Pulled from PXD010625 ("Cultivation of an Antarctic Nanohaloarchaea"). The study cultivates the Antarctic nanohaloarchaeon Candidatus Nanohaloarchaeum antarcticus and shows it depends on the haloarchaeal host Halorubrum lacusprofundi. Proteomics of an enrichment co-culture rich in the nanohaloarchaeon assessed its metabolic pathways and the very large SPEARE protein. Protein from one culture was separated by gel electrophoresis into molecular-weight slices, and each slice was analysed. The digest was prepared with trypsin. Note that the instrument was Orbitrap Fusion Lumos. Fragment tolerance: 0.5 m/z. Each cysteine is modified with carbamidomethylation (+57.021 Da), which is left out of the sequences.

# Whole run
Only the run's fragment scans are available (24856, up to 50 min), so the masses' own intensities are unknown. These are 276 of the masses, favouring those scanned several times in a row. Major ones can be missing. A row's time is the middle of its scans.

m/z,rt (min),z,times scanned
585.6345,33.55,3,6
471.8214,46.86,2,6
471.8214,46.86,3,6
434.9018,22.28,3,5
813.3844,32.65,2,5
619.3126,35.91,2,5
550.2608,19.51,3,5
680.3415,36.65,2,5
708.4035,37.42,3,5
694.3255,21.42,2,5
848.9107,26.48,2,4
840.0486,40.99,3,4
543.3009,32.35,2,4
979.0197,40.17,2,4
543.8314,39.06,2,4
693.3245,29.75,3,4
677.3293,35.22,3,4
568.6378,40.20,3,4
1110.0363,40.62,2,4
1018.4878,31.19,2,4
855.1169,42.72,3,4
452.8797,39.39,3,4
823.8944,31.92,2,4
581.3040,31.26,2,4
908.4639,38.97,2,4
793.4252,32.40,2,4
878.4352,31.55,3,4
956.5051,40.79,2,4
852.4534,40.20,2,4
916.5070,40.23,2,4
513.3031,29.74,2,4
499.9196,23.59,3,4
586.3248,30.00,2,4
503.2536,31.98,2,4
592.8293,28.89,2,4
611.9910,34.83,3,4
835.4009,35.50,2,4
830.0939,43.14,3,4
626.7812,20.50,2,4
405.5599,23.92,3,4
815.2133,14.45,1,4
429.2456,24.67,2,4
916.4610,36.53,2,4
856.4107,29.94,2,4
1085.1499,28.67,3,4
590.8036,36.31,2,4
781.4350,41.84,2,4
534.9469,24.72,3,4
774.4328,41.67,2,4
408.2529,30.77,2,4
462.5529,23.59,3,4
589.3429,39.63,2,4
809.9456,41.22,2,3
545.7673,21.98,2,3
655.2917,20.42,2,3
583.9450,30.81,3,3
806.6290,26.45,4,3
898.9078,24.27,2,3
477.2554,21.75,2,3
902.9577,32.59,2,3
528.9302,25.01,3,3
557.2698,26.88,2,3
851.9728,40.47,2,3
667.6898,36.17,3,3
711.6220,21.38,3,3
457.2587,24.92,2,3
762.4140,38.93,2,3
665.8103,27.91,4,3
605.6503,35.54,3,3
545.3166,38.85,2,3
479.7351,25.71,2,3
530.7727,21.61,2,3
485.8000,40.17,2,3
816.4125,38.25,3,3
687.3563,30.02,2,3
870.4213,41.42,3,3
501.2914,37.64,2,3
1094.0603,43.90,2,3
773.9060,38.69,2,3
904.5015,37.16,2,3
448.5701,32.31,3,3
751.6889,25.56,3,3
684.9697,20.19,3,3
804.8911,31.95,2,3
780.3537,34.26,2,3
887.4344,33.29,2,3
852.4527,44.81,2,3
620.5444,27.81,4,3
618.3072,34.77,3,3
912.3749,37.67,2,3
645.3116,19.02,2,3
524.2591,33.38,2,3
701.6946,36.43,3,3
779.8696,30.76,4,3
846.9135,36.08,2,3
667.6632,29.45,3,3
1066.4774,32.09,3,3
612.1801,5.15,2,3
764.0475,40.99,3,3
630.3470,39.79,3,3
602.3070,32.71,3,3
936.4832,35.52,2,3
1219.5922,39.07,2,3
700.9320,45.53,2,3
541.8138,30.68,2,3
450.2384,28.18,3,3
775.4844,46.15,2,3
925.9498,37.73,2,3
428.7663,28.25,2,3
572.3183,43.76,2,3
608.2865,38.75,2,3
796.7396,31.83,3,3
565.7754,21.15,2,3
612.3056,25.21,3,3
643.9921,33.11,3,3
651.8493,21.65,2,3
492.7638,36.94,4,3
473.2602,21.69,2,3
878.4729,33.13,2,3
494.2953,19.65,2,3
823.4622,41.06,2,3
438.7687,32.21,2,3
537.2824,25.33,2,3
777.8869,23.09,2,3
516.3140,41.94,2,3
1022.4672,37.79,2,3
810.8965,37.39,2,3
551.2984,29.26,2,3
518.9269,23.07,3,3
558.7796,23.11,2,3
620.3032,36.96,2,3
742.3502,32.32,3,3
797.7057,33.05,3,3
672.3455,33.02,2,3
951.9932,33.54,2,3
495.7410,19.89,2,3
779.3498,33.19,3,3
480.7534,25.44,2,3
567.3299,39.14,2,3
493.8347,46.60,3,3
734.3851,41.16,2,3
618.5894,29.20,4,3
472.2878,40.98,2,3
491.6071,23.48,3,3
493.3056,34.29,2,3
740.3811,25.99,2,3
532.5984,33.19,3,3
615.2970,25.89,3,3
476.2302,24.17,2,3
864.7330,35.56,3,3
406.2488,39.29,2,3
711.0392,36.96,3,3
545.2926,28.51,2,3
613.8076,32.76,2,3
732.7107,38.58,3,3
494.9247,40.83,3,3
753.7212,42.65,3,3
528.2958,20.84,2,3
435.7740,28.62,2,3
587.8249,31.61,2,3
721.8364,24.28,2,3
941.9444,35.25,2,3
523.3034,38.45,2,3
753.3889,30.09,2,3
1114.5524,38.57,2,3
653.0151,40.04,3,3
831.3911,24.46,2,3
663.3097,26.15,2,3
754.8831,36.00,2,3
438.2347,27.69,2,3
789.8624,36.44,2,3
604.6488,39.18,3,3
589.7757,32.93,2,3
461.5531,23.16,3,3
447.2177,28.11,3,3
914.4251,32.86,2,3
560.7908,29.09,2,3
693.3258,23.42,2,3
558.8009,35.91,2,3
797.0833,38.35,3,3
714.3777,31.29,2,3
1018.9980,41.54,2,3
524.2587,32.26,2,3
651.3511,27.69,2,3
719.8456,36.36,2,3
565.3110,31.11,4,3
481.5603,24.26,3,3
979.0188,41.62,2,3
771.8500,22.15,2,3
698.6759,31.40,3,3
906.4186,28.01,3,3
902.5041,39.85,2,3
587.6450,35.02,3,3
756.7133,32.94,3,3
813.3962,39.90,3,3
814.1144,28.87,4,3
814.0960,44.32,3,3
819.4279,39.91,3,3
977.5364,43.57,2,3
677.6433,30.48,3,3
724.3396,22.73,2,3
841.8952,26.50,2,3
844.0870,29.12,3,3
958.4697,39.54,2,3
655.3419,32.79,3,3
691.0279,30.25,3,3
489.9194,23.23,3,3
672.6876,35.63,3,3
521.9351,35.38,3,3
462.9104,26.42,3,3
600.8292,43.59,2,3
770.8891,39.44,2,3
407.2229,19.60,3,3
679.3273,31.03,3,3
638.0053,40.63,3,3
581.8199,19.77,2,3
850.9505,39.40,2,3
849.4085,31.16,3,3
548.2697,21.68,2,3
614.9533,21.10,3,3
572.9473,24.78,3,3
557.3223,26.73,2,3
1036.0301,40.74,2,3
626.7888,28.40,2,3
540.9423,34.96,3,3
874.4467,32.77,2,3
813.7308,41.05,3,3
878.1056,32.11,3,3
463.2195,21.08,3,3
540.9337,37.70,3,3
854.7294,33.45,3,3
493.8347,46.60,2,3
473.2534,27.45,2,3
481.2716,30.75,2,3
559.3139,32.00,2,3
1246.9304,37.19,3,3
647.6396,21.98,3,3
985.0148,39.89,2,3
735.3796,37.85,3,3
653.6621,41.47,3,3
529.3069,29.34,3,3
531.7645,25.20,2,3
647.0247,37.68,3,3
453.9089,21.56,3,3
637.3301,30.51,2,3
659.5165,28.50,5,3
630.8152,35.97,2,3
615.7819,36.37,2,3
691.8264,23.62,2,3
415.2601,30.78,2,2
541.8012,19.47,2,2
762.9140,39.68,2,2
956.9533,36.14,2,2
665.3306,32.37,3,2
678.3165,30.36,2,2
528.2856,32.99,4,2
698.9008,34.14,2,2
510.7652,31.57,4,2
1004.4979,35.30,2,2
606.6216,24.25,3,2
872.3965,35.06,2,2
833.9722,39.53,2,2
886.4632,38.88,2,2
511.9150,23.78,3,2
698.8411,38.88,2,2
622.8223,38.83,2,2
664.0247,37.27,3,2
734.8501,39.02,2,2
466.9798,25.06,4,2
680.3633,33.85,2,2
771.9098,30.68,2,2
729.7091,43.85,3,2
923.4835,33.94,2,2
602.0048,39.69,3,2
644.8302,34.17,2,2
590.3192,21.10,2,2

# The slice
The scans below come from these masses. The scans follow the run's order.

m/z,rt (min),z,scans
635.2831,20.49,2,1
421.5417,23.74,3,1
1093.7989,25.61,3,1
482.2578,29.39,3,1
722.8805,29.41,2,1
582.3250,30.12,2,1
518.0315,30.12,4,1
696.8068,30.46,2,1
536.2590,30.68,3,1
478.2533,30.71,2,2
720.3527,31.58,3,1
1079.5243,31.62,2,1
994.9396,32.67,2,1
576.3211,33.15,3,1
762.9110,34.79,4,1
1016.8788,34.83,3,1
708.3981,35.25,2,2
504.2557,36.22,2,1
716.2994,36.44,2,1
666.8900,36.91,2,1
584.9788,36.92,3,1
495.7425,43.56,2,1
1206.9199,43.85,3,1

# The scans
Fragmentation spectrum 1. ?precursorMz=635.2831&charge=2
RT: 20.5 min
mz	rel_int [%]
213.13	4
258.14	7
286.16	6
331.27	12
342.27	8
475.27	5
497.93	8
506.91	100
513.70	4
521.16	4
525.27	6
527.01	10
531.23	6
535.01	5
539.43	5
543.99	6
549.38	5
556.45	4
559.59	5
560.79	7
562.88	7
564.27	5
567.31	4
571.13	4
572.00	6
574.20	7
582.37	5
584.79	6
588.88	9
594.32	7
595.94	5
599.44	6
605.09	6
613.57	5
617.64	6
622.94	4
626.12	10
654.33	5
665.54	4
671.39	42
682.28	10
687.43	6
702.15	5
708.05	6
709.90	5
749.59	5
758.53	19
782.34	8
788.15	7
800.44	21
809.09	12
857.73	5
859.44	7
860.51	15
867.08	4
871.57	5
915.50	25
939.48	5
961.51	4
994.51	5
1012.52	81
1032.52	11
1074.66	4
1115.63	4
Fragment assignments: 258.14 b3, 331.27 y3, 497.93 y9-H2O^2, 506.91 y9^2, 574.20 y5, 626.12 p-H2O^2, 654.33 y6-NH3, 671.39 y6, 800.44 y7, 915.50 y8, 939.48 b9, 994.51 y9-H2O, 1012.52 y9
Potential peptides: {"AGEPDEPNEPSK": "confident"}

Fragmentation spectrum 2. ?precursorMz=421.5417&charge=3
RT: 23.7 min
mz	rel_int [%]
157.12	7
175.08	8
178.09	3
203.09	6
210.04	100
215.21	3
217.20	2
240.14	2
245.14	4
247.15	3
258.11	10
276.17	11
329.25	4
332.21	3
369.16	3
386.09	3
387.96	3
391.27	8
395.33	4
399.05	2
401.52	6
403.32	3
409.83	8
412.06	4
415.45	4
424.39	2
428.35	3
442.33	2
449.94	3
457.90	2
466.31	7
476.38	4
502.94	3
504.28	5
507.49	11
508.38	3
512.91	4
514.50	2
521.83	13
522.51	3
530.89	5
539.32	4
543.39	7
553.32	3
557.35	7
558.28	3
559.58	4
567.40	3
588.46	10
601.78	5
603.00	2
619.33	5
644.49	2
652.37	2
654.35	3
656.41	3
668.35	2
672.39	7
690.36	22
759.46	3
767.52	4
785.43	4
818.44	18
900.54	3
Fragment assignments: 175.08 a2, 203.09 b2, 258.11 y2-H2O, 276.17 y2, 332.21 b3, 391.27 y3, 409.83 y7^2, 466.31 y8^2, 504.28 y4, 521.83 y9-H2O^2, 530.89 y9^2, 588.46 y10^2, 619.33 y5, 690.36 y6, 759.46 b7, 818.44 y7
Potential peptides: {"SDEIKADIDEK": "confident"}

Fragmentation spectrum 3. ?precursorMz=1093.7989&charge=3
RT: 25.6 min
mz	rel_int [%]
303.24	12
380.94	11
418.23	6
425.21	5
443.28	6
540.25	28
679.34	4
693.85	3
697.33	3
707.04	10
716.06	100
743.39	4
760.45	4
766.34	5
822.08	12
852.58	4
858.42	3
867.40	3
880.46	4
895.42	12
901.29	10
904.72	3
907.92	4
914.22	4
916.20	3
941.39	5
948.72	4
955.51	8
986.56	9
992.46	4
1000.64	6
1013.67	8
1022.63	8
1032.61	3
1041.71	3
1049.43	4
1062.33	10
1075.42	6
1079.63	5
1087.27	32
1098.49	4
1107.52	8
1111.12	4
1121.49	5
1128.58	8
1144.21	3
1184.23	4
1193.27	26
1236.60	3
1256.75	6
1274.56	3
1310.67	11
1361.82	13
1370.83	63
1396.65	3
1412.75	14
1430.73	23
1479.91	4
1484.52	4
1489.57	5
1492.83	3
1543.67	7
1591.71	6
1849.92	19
Fragment assignments: 303.24 y3, 380.94 y7^2, 418.23 y4, 425.21 b4, 540.25 b5, 707.04 y14-H2O^2, 716.06 y14^2, 743.39 y7-NH3, 760.45 y7, 766.34 b7, 822.08 y16^2, 858.42 y8-NH3, 867.40 a8, 895.42 b8, 901.29 y18^2, 986.56 y9-H2O, 992.46 b9, 1013.67 y21-H2O^2, 1022.63 y21^2, 1087.27 y22^2, 1107.52 b10, 1184.23 y24-H2O^2, 1193.27 y24^2, 1236.60 b11, 1361.82 y27-H2O^2, 1370.83 y27^2, 1412.75 y14-H2O, 1430.73 y14, 1492.83 y29^2, 1591.71 y31^2, 1849.92 b18
Potential peptides: {"PPTEDPEEPDESGVGTPDPTGNGEDARDDGAR": "fairly confident"}

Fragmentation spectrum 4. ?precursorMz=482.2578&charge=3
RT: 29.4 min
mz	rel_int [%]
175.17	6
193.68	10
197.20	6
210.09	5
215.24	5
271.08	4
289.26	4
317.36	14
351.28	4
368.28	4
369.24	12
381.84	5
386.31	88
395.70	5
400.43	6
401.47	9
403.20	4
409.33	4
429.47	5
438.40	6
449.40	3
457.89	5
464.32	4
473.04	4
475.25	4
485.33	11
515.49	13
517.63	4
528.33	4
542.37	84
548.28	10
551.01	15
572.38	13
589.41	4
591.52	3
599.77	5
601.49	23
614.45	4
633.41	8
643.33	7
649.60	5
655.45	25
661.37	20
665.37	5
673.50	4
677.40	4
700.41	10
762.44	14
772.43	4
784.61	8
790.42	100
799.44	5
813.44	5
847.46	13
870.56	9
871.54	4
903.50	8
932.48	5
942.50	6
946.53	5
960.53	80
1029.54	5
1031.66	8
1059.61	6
Fragment assignments: 175.17 y1, 193.68 y3^2, 289.26 y2, 368.28 y3-H2O, 369.24 y3-NH3, 386.31 y3, 395.70 b6^2, 449.40 y8^2, 485.33 y4, 542.37 y5, 548.28 b4, 633.41 a5, 643.33 b5-H2O, 649.60 y11^2, 655.45 y6, 661.37 b5, 762.44 a6, 772.43 b6-H2O, 784.61 y7, 790.42 b6, 903.50 b7, 942.50 b8-H2O, 960.53 b8, 1059.61 b9
Potential peptides: {"FDREIEIGVPNR": "confident"}

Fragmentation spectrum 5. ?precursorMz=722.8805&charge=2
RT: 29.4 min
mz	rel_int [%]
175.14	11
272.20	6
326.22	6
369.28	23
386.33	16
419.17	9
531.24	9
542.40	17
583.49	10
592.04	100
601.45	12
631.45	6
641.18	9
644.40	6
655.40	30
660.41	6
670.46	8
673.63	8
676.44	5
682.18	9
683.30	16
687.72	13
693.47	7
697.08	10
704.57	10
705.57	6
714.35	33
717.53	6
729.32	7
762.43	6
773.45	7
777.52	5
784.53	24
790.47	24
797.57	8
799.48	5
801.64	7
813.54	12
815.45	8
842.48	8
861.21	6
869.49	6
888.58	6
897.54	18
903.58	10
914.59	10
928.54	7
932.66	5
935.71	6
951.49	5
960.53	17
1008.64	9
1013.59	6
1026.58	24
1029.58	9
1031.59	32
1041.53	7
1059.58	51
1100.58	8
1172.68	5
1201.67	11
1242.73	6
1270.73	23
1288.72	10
Same neutral mass as scan 4, in a different charge state and at about the same time. Shared peaks include scan 4's b7, b8, b9, y1, y3, y5, y6 and y7.
Fragment assignments: 175.14 y1, 272.20 y2-NH3, 369.28 y3-NH3, 386.33 y3, 419.17 b3, 531.24 b4-NH3, 542.40 y5, 592.04 y10^2, 644.40 b5-NH3, 655.40 y6, 714.35 p-H2O^2, 762.43 a6, 773.45 b6-NH3, 784.53 y7, 790.47 b6, 897.54 y8, 903.58 b7, 960.53 b8, 1008.64 y9-H2O, 1026.58 y9, 1031.59 a9, 1041.53 b9-H2O, 1059.58 b9, 1242.73 a11, 1270.73 b11
Potential peptides: {"FDREIEIGVPNR": "confident"}

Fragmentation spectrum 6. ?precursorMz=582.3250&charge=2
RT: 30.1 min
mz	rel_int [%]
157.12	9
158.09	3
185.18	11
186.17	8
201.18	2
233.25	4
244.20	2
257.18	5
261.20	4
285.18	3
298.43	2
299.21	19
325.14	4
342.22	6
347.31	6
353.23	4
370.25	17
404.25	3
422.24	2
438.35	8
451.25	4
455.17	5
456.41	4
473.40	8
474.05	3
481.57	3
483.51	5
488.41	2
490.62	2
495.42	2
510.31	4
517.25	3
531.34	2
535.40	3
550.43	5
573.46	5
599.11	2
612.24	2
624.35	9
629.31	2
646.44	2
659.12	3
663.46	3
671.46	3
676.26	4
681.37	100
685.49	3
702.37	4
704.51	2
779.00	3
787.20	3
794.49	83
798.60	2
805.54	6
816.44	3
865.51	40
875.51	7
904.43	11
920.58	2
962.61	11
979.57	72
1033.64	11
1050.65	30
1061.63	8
Fragment assignments: 342.22 a3, 353.23 b3-NH3, 370.25 b3, 438.35 y4, 483.51 b4, 495.42 y5, 624.35 y6, 663.46 y7-H2O, 681.37 y7, 794.49 y8, 1033.64 y10-NH3, 1050.65 y10
Potential peptides: {"LQKIGEGSFGK": "leaning"}

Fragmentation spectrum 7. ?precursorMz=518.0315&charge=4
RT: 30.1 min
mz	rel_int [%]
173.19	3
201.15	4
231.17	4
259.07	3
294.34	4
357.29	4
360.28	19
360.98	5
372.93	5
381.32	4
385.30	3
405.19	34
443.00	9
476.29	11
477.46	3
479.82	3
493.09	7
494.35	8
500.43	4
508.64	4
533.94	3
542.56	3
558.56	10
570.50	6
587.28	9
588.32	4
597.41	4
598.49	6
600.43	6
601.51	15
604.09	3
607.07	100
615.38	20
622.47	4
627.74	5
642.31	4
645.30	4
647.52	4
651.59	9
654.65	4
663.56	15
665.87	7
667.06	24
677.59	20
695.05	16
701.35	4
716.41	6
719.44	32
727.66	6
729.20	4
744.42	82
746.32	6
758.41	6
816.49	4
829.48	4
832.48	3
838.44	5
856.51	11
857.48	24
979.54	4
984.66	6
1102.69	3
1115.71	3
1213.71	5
Fragment assignments: 357.29 a3, 360.28 y6^2, 381.32 y3, 385.30 b3, 405.19 y10^3 or b10^3, 443.00 y11^3, 476.29 y4-H2O, 477.46 y4-H2O 13C, 494.35 y4, 558.56 y9^2, 597.41 b5-H2O, 607.07 y10^2, 615.38 b5, 622.47 y5, 651.59 y16-H2O^3, 663.56 y11^2, 667.06 b11-H2O^2, 719.44 y6, 744.42 b6, 829.48 a7, 856.51 y7, 857.48 b7, 984.66 y8, 1115.71 y9, 1213.71 b10
Potential peptides: {"VREMVELPMKHPQIFSK": "confident"}

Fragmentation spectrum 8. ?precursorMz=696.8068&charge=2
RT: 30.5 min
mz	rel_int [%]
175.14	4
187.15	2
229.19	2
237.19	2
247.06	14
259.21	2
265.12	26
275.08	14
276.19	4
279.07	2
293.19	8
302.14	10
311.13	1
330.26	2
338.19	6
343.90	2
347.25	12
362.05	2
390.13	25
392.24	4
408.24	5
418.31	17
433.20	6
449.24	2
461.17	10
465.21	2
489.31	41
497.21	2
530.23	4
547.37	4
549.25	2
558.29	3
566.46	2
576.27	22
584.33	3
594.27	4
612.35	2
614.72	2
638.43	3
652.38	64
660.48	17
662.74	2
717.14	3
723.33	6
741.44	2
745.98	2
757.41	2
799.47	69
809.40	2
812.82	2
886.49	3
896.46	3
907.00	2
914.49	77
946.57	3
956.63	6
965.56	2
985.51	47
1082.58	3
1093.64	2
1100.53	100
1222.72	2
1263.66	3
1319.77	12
Fragment assignments: 175.14 y1, 265.12 a2, 275.08 b2-H2O, 293.19 b2, 347.25 y3, 390.13 b3-H2O, 408.24 b3, 418.31 y4, 461.17 b4-H2O, 489.31 y5, 576.27 b5-H2O, 594.27 b5, 652.38 y6, 723.33 b6-H2O, 741.44 b6, 799.47 y7, 886.49 b7-H2O, 896.46 y8-H2O, 914.49 y8, 985.51 y9, 1082.58 y10-H2O, 1100.53 y10, 1263.66 y11
Potential peptides: {"EYDADFYAAATR": "confident"}

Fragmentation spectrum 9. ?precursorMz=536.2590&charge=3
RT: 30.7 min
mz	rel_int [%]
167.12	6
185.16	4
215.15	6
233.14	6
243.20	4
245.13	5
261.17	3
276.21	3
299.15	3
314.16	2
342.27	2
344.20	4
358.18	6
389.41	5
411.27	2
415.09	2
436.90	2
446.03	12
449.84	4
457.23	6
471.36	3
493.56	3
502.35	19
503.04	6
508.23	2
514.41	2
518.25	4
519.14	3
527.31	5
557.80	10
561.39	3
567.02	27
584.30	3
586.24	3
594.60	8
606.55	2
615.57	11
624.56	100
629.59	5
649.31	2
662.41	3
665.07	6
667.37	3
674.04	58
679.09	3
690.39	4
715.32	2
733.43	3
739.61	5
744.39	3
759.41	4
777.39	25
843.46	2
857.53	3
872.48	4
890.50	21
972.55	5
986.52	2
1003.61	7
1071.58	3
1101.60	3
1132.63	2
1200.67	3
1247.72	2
Fragment assignments: 233.14 a2, 243.20 b2-H2O, 261.17 b2, 276.21 y2, 342.27 b3-H2O, 389.41 y6^2, 446.03 y7^2, 457.23 b4-H2O, 502.35 y8^2, 557.80 y9-H2O^2, 561.39 y4, 567.02 y9^2, 586.24 b5-H2O, 615.57 y10-H2O^2, 624.56 y10^2, 674.04 y11^2, 690.39 y5, 739.61 y12^2, 777.39 y6, 890.50 y7, 986.52 y8-NH3, 1003.61 y8, 1132.63 y9, 1247.72 y10
Potential peptides: {"EMVDELLSEREEK": "confident"}

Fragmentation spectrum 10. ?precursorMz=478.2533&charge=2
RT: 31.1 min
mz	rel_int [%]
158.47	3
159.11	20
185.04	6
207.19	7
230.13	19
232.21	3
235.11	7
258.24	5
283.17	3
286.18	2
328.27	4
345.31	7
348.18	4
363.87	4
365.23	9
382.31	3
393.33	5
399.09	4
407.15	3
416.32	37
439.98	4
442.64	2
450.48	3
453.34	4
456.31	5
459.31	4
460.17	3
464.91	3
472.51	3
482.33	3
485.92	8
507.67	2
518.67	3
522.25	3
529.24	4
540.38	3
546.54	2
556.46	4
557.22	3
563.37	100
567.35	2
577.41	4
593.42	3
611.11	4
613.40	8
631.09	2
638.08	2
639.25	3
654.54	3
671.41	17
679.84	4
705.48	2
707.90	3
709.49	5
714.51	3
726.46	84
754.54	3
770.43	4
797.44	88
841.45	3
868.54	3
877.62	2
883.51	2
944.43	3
Fragment assignments: 159.11 b2, 230.13 b3, 232.21 y2, 328.27 y3-NH3, 345.31 y3, 365.23 a4, 393.33 b4, 416.32 y4, 522.25 b5-H2O, 540.38 b5, 563.37 y5, 709.49 y6-NH3, 726.46 y6, 797.44 y7, 868.54 y8
Potential peptides: {"SAAYFALGR": "confident"}

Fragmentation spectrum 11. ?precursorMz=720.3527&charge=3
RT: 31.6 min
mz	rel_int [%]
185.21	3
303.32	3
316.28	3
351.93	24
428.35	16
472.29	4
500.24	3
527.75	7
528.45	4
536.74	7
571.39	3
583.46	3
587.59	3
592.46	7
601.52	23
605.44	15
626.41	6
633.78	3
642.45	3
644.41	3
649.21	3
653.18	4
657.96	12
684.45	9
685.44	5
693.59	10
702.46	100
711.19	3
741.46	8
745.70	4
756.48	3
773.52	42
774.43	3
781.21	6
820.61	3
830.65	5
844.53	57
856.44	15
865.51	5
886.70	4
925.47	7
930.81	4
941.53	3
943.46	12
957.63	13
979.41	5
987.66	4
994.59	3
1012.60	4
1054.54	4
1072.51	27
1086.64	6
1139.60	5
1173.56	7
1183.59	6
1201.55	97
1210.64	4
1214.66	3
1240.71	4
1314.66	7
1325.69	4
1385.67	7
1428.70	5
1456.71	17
Fragment assignments: 303.32 y5^2, 351.93 y6^2, 428.35 b4, 472.29 b9^2, 527.75 b10-H2O^2, 536.74 b10^2, 601.52 b11^2, 605.44 y5, 626.41 b6, 657.96 b12^2, 684.45 y6-H2O or b13-H2O^2, 693.59 b13^2, 702.46 y6, 741.46 b7, 756.48 y7-NH3, 773.52 y7, 774.43 y7 13C, 844.53 y8, 856.44 b8, 925.47 b9-H2O, 943.46 b9, 957.63 y9, 1054.54 b10-H2O, 1072.51 b10, 1086.64 y10, 1183.59 b11-H2O, 1201.55 b11, 1314.66 b12, 1385.67 b13, 1456.71 b14
Potential peptides: {"RVGDPTDDSEEIAAPPVSFR via the M+1 peak": "confident"}

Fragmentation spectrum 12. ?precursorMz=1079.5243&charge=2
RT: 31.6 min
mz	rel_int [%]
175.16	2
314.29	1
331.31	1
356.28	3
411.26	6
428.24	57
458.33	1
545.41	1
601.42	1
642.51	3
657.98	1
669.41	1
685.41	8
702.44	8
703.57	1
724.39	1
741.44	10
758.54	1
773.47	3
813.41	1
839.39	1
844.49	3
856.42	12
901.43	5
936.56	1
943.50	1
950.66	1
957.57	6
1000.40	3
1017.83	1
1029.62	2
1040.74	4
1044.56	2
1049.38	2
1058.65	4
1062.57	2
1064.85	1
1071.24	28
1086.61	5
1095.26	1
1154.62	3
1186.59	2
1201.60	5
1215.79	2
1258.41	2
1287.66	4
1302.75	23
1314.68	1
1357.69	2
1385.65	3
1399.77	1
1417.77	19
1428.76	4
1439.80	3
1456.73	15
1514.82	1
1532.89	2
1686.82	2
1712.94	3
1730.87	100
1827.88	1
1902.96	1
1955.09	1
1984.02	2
Fragment assignments: 175.16 y1, 411.26 b4-NH3, 428.24 b4, 685.41 y6-NH3, 702.44 y6, 703.57 y6 13C, 724.39 b7-NH3, 741.44 b7, 773.47 y7, 839.39 b8-NH3, 844.49 y8, 856.42 b8, 957.57 y9, 1086.61 y10, 1201.60 b11, 1302.75 y12, 1357.69 a13, 1385.65 b13, 1399.77 y13-H2O, 1417.77 y13, 1428.76 a14, 1439.80 b14-NH3, 1456.73 b14, 1712.94 y16-H2O, 1730.87 y16, 1827.88 y17-H2O
Potential peptides: {"RVGDPTDDSEEIAAPPVSFR": "confident"}

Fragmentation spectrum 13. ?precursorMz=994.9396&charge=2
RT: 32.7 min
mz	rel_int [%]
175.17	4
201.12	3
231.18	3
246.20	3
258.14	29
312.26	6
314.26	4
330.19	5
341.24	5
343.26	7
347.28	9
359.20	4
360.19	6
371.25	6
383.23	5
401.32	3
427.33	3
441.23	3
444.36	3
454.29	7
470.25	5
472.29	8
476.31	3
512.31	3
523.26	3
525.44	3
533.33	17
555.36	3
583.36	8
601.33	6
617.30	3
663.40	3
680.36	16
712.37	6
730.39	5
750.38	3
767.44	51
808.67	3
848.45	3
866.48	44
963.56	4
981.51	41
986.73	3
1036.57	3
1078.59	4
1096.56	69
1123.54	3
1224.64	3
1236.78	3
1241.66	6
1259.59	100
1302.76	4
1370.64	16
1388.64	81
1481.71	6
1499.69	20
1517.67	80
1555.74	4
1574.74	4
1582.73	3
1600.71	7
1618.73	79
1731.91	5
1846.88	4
Fragment assignments: 175.17 y1, 246.20 y2, 258.14 b3, 330.19 y3-NH3, 343.26 a4, 347.28 y3, 371.25 b4, 444.36 a5, 454.29 b5-H2O, 472.29 b5, 476.31 y4, 533.33 y5, 583.36 b6-H2O, 601.33 b6, 663.40 y6-NH3, 680.36 y6, 712.37 b7-H2O, 730.39 b7, 767.44 y7, 848.45 y8-H2O, 866.48 y8, 963.56 y9-H2O, 981.51 y9, 1078.59 y10-H2O, 1096.56 y10, 1123.54 b10, 1241.66 y11-H2O, 1259.59 y11, 1370.64 y12-H2O, 1388.64 y12, 1499.69 y13-H2O, 1517.67 y13, 1600.71 y14-H2O, 1618.73 y14, 1731.91 y15, 1846.88 y16
Potential peptides: {"AADLTEEYDDVSFGETAR": "confident"}

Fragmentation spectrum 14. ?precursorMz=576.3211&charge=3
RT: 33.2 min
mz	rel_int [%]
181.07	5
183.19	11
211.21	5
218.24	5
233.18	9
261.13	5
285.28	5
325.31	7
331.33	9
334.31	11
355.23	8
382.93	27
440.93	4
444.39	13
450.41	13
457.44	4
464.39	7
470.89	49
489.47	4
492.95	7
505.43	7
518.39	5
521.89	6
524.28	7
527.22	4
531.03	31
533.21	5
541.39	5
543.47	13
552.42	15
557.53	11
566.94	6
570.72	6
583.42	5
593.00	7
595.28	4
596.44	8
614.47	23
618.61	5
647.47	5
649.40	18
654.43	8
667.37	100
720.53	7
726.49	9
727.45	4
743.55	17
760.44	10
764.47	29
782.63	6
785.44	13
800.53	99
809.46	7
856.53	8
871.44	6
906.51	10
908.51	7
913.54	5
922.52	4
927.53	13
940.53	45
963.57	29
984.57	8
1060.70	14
Fragment assignments: 218.24 y2, 285.28 b3, 331.33 y3, 334.31 b7^2, 382.93 b8^2, 444.39 y4, 464.39 b9^2, 492.95 b10^2, 531.03 y10^2, 543.47 y5, 552.42 b6, 557.53 b11^2, 593.00 b12^2, 596.44 y6-H2O, 614.47 y6, 649.40 b7-H2O, 667.37 b7, 726.49 y7-NH3, 727.45 y7-NH3 13C, 743.55 y7, 764.47 b8, 800.53 y8, 927.53 b9, 963.57 y9, 984.57 b10, 1060.70 y10
Potential peptides: {"AGRPGLDPYGEAVLLAK": "confident"}

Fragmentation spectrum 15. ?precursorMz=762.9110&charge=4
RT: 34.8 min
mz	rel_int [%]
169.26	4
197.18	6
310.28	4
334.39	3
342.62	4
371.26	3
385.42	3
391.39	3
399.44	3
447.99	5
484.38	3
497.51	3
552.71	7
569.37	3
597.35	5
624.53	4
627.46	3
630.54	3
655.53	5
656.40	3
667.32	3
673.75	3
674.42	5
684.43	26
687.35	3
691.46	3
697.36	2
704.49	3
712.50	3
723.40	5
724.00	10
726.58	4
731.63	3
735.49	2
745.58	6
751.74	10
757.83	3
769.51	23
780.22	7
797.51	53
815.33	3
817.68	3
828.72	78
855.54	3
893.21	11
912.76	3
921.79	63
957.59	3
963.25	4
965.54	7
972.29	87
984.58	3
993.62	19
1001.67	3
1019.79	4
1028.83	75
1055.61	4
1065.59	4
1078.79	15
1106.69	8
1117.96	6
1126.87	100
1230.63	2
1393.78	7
Fragment assignments: 385.42 b3, 447.99 b8^2, 497.51 b9^2, 627.46 b5, 684.43 b6, 687.35 y6, 697.36 b13^2, 723.40 y12^2, 751.74 y20^3, 769.51 a7, 780.22 y13^2, 797.51 b7, 828.72 y14^2, 893.21 y15^2, 921.79 y16^2, 972.29 y17^2, 993.62 b9, 1028.83 y18^2, 1106.69 b10, 1126.87 y20^2, 1393.78 b13
Potential peptides: {"IRDNQGIPVITGEPIVVFREQPQEASR": "confident"}

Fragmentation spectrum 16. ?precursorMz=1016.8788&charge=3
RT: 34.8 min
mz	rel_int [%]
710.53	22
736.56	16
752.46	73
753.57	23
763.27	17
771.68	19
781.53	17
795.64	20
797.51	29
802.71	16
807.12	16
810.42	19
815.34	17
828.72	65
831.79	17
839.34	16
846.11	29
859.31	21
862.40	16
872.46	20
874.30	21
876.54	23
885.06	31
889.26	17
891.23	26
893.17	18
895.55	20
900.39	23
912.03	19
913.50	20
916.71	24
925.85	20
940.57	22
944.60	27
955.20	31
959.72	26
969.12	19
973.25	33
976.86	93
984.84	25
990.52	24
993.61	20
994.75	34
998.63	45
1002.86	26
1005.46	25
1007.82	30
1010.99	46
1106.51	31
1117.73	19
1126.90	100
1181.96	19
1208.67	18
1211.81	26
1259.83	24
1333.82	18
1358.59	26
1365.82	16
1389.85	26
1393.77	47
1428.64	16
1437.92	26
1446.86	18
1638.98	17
Same neutral mass as scan 15, at another charge and at about the same time. Shared peaks include that scan's b7, b9, b10, b13, y14^2 and y20^2.
Fragment assignments: 797.51 b7, 802.71 b15^2, 815.34 y7, 828.72 y14^2, 876.54 b8-H2O, 944.60 y8, 993.61 b9, 1010.99 p-H2O^3, 1106.51 b10, 1117.73 b20^2 or y20-H2O^2, 1126.90 y20^2, 1181.96 b21^2, 1211.81 y22^2, 1393.77 b13, 1437.92 b26^2
Potential peptides: {"IRDNQGIPVITGEPIVVFREQPQEASR": "confident"}

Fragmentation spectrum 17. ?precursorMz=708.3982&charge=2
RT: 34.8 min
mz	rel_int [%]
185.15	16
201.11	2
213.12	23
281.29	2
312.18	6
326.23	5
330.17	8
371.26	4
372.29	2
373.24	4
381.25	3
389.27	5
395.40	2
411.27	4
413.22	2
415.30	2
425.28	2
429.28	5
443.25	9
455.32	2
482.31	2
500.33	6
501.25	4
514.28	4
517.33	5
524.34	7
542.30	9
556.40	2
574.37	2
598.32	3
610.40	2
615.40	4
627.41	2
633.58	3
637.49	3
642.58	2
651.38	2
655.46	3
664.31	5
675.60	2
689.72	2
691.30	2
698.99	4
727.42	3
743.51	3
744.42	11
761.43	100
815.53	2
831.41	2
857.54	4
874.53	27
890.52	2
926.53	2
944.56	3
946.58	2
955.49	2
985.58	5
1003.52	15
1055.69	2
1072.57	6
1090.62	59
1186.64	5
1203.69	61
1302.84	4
Fragment assignments: 185.15 a2, 213.12 b2, 326.23 b3, 371.26 y3-H2O, 381.25 y6^2, 389.27 y3, 395.40 b4-H2O, 413.22 b4, 500.33 y4-NH3, 514.28 a5, 517.33 y4, 524.34 b5-H2O, 542.30 b5, 627.41 a6, 637.49 b6-H2O, 655.46 b6, 664.31 y5, 743.51 y6-H2O, 744.42 y6-NH3, 761.43 y6, 857.54 y7-NH3, 874.53 y7, 985.58 y8-H2O, 1003.52 y8, 1072.57 y9-H2O, 1090.62 y9, 1186.64 y10-NH3, 1203.69 y10, 1302.84 y11
Potential peptides: {"IVISELPFQQNK": "confident"}

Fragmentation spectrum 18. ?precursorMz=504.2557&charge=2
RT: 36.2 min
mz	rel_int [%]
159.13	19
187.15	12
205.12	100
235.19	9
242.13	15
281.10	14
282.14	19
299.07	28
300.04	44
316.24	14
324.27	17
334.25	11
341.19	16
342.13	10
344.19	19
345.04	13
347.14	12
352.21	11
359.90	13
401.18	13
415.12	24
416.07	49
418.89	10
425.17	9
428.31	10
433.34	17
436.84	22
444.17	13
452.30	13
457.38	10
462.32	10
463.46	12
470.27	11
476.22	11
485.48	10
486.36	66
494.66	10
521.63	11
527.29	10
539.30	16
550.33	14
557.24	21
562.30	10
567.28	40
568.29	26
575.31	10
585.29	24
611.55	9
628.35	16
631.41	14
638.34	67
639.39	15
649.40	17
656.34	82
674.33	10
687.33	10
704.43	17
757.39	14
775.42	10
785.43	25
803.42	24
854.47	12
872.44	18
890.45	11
Fragment assignments: 187.15 y2-H2O, 205.12 y2, 242.13 b2, 324.27 b3-NH3, 341.19 b3, 352.21 y3, 452.30 b4-H2O, 470.27 b4, 567.28 b5-H2O, 585.29 b5, 638.34 b6-H2O, 639.39 b6-H2O 13C, 656.34 b6, 785.43 b7-H2O, 803.42 b7, 872.44 b8-H2O, 890.45 b8
Potential peptides: {"QLVEDAFSV": "confident"}

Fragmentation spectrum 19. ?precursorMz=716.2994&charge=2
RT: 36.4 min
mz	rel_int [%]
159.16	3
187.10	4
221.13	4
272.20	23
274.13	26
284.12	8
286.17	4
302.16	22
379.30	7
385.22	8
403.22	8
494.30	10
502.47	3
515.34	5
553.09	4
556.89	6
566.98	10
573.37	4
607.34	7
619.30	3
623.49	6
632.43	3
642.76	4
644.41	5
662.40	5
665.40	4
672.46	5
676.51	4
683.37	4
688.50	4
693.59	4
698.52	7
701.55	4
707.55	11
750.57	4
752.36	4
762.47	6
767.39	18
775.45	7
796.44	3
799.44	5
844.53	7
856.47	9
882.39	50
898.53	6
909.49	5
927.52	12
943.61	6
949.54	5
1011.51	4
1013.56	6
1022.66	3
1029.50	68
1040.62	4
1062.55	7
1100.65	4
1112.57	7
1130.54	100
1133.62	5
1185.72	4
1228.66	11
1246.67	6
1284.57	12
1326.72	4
Fragment assignments: 159.16 immonium W, 274.13 a2, 284.12 b2-H2O, 302.16 b2, 379.30 y3, 385.22 b3-H2O, 403.22 b3, 494.30 y4, 515.34 y8^2, 607.34 y5, 665.40 b5, 707.55 p-H2O^2, 767.39 y6, 882.39 y7, 1011.51 y8-H2O, 1029.50 y8, 1112.57 y9-H2O, 1130.54 y9
Potential peptides: {"DWTFDCIDTMK": "confident"}

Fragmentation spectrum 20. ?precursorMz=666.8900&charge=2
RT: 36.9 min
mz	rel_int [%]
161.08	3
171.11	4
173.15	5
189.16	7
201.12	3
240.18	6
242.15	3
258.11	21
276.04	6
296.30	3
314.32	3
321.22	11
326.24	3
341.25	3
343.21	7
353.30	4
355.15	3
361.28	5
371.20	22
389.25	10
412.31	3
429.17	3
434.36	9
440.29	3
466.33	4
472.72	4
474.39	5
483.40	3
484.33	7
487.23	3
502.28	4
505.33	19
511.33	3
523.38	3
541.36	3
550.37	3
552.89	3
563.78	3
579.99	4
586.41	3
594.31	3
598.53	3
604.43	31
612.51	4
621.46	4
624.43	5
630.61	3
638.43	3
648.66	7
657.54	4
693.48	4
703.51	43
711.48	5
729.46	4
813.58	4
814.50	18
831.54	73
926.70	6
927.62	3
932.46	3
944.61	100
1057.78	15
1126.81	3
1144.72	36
Fragment assignments: 161.08 a2, 171.11 b2-H2O, 189.16 b2, 258.11 b3-H2O, 321.22 y3, 361.28 a4, 371.20 b4-H2O, 389.25 b4, 434.36 y4, 474.39 a5, 484.33 b5-H2O, 502.28 b5, 505.33 y5, 586.41 y6-H2O, 604.43 y6, 703.51 y7, 711.48 b7-H2O, 729.46 b7, 813.58 y8-H2O, 814.50 y8-NH3, 831.54 y8, 926.70 y9-H2O, 944.61 y9, 1057.78 y10, 1126.81 y11-H2O, 1144.72 y11
Potential peptides: {"STSILQVVALSSK": "confident"}

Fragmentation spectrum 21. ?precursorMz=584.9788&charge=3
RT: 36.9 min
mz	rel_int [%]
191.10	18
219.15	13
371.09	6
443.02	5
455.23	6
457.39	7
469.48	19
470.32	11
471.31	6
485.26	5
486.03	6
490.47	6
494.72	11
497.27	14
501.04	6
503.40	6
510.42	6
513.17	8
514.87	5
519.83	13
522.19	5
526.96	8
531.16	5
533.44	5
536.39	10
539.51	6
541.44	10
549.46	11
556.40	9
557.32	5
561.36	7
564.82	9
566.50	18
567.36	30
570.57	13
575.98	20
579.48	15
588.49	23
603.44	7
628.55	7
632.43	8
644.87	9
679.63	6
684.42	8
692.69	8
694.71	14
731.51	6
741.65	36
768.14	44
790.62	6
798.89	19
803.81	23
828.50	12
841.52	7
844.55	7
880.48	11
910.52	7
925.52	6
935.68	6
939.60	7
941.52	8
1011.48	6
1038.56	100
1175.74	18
Fragment assignments: 191.10 a2, 219.15 b2, 485.26 y3, 519.83 y8^2, 536.39 y13^3, 588.49 y9^2, 644.87 y10^2, 694.71 y11^2, 741.65 y5, 768.14 y12^2, 803.81 y13^2, 828.50 y6, 925.52 b8, 941.52 y7, 1038.56 y8, 1175.74 y9
Potential peptides: {"FAFVIHPLSQQYFR": "confident"}

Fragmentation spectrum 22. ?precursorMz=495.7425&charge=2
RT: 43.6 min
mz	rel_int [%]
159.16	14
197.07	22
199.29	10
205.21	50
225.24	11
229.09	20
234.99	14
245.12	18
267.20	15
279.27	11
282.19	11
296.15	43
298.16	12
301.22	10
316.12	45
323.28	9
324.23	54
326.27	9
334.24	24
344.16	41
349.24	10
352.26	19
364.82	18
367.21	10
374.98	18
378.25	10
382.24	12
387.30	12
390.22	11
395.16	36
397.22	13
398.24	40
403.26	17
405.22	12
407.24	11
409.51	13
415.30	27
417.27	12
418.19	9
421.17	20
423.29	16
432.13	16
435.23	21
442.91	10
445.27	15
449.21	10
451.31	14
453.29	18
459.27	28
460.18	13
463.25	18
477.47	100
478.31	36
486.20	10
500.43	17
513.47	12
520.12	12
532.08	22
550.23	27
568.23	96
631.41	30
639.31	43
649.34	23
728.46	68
Compared with scan 18, the neutral mass is about 17.03 Da lighter. Shared peaks include that scan's y2 and y3. Moved by the same mass: that scan's b2 to 225.24, b3 to 324.23, b4 to 453.29, b5 to 568.23, b6 to 639.31.
Fragment assignments: 197.07 a2, 205.21 y2, 225.24 b2, 296.15 a3, 324.23 b3, 334.24 y3-H2O, 352.26 y3, 405.22 y4-H2O, 423.29 y4, 435.23 b4-H2O, 453.29 b4, 568.23 b5, 639.31 b6, 649.34 y6-H2O
Potential peptides: {"(pyro)-QLVEDAFSV": "confident"}

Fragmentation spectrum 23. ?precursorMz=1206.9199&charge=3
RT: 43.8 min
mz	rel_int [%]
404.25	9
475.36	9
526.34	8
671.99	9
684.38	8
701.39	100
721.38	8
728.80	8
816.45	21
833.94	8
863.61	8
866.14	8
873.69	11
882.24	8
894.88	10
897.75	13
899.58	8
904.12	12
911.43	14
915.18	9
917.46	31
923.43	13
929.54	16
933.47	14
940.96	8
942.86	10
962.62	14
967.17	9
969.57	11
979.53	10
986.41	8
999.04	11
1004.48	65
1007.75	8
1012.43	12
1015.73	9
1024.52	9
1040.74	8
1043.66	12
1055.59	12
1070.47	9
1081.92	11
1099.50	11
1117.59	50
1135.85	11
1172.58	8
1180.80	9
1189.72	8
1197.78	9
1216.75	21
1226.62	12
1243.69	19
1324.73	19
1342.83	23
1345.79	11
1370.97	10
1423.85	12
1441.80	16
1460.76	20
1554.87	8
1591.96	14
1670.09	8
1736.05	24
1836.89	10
Fragment assignments: 404.25 y4, 475.36 y5, 526.34 b7-H2O, 684.38 y7-NH3, 701.39 y7, 816.45 y8, 899.58 y9-H2O, 911.43 b11-H2O, 917.46 y9, 929.54 b11, 942.86 b20^2, 986.41 y10-H2O, 1004.48 y10, 1043.66 b12, 1117.59 y11, 1172.58 b13, 1216.75 y12, 1226.62 b14-NH3, 1243.69 b14, 1324.73 b15-H2O, 1342.83 b28-H2O^2 or b15, 1345.79 y13 or y26^2, 1423.85 b16-H2O, 1441.80 b16, 1460.76 y14, 1554.87 b17, 1670.09 b18, 1836.89 y18
Potential peptides: {"GGGTSLAGQTVNEAVVLDLTGSMDEVLSTDPEAGTAR": "confident"}

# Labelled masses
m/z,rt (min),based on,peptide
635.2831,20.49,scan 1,AGEPDEPNEPSK
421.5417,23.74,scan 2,SDEIKADIDEK
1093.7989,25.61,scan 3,PPTEDPEEPDESGVGTPDPTGNGEDARDDGAR
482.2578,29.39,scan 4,FDREIEIGVPNR
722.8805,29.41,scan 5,FDREIEIGVPNR
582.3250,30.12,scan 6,LQKIGEGSFGK (uncertain)
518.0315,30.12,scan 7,VREMVELPMKHPQIFSK
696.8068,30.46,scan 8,EYDADFYAAATR
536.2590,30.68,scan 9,EMVDELLSEREEK
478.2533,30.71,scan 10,SAAYFALGR
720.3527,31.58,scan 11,RVGDPTDDSEEIAAPPVSFR via the M+1 peak
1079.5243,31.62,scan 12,RVGDPTDDSEEIAAPPVSFR
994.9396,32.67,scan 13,AADLTEEYDDVSFGETAR
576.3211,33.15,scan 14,AGRPGLDPYGEAVLLAK
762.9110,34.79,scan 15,IRDNQGIPVITGEPIVVFREQPQEASR
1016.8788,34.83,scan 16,IRDNQGIPVITGEPIVVFREQPQEASR
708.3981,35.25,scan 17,IVISELPFQQNK
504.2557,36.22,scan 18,QLVEDAFSV
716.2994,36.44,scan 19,DWTFDCIDTMK
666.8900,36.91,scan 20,STSILQVVALSSK
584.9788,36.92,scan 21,FAFVIHPLSQQYFR
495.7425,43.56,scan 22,(pyro)-QLVEDAFSV
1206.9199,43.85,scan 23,GGGTSLAGQTVNEAVVLDLTGSMDEVLSTDPEAGTAR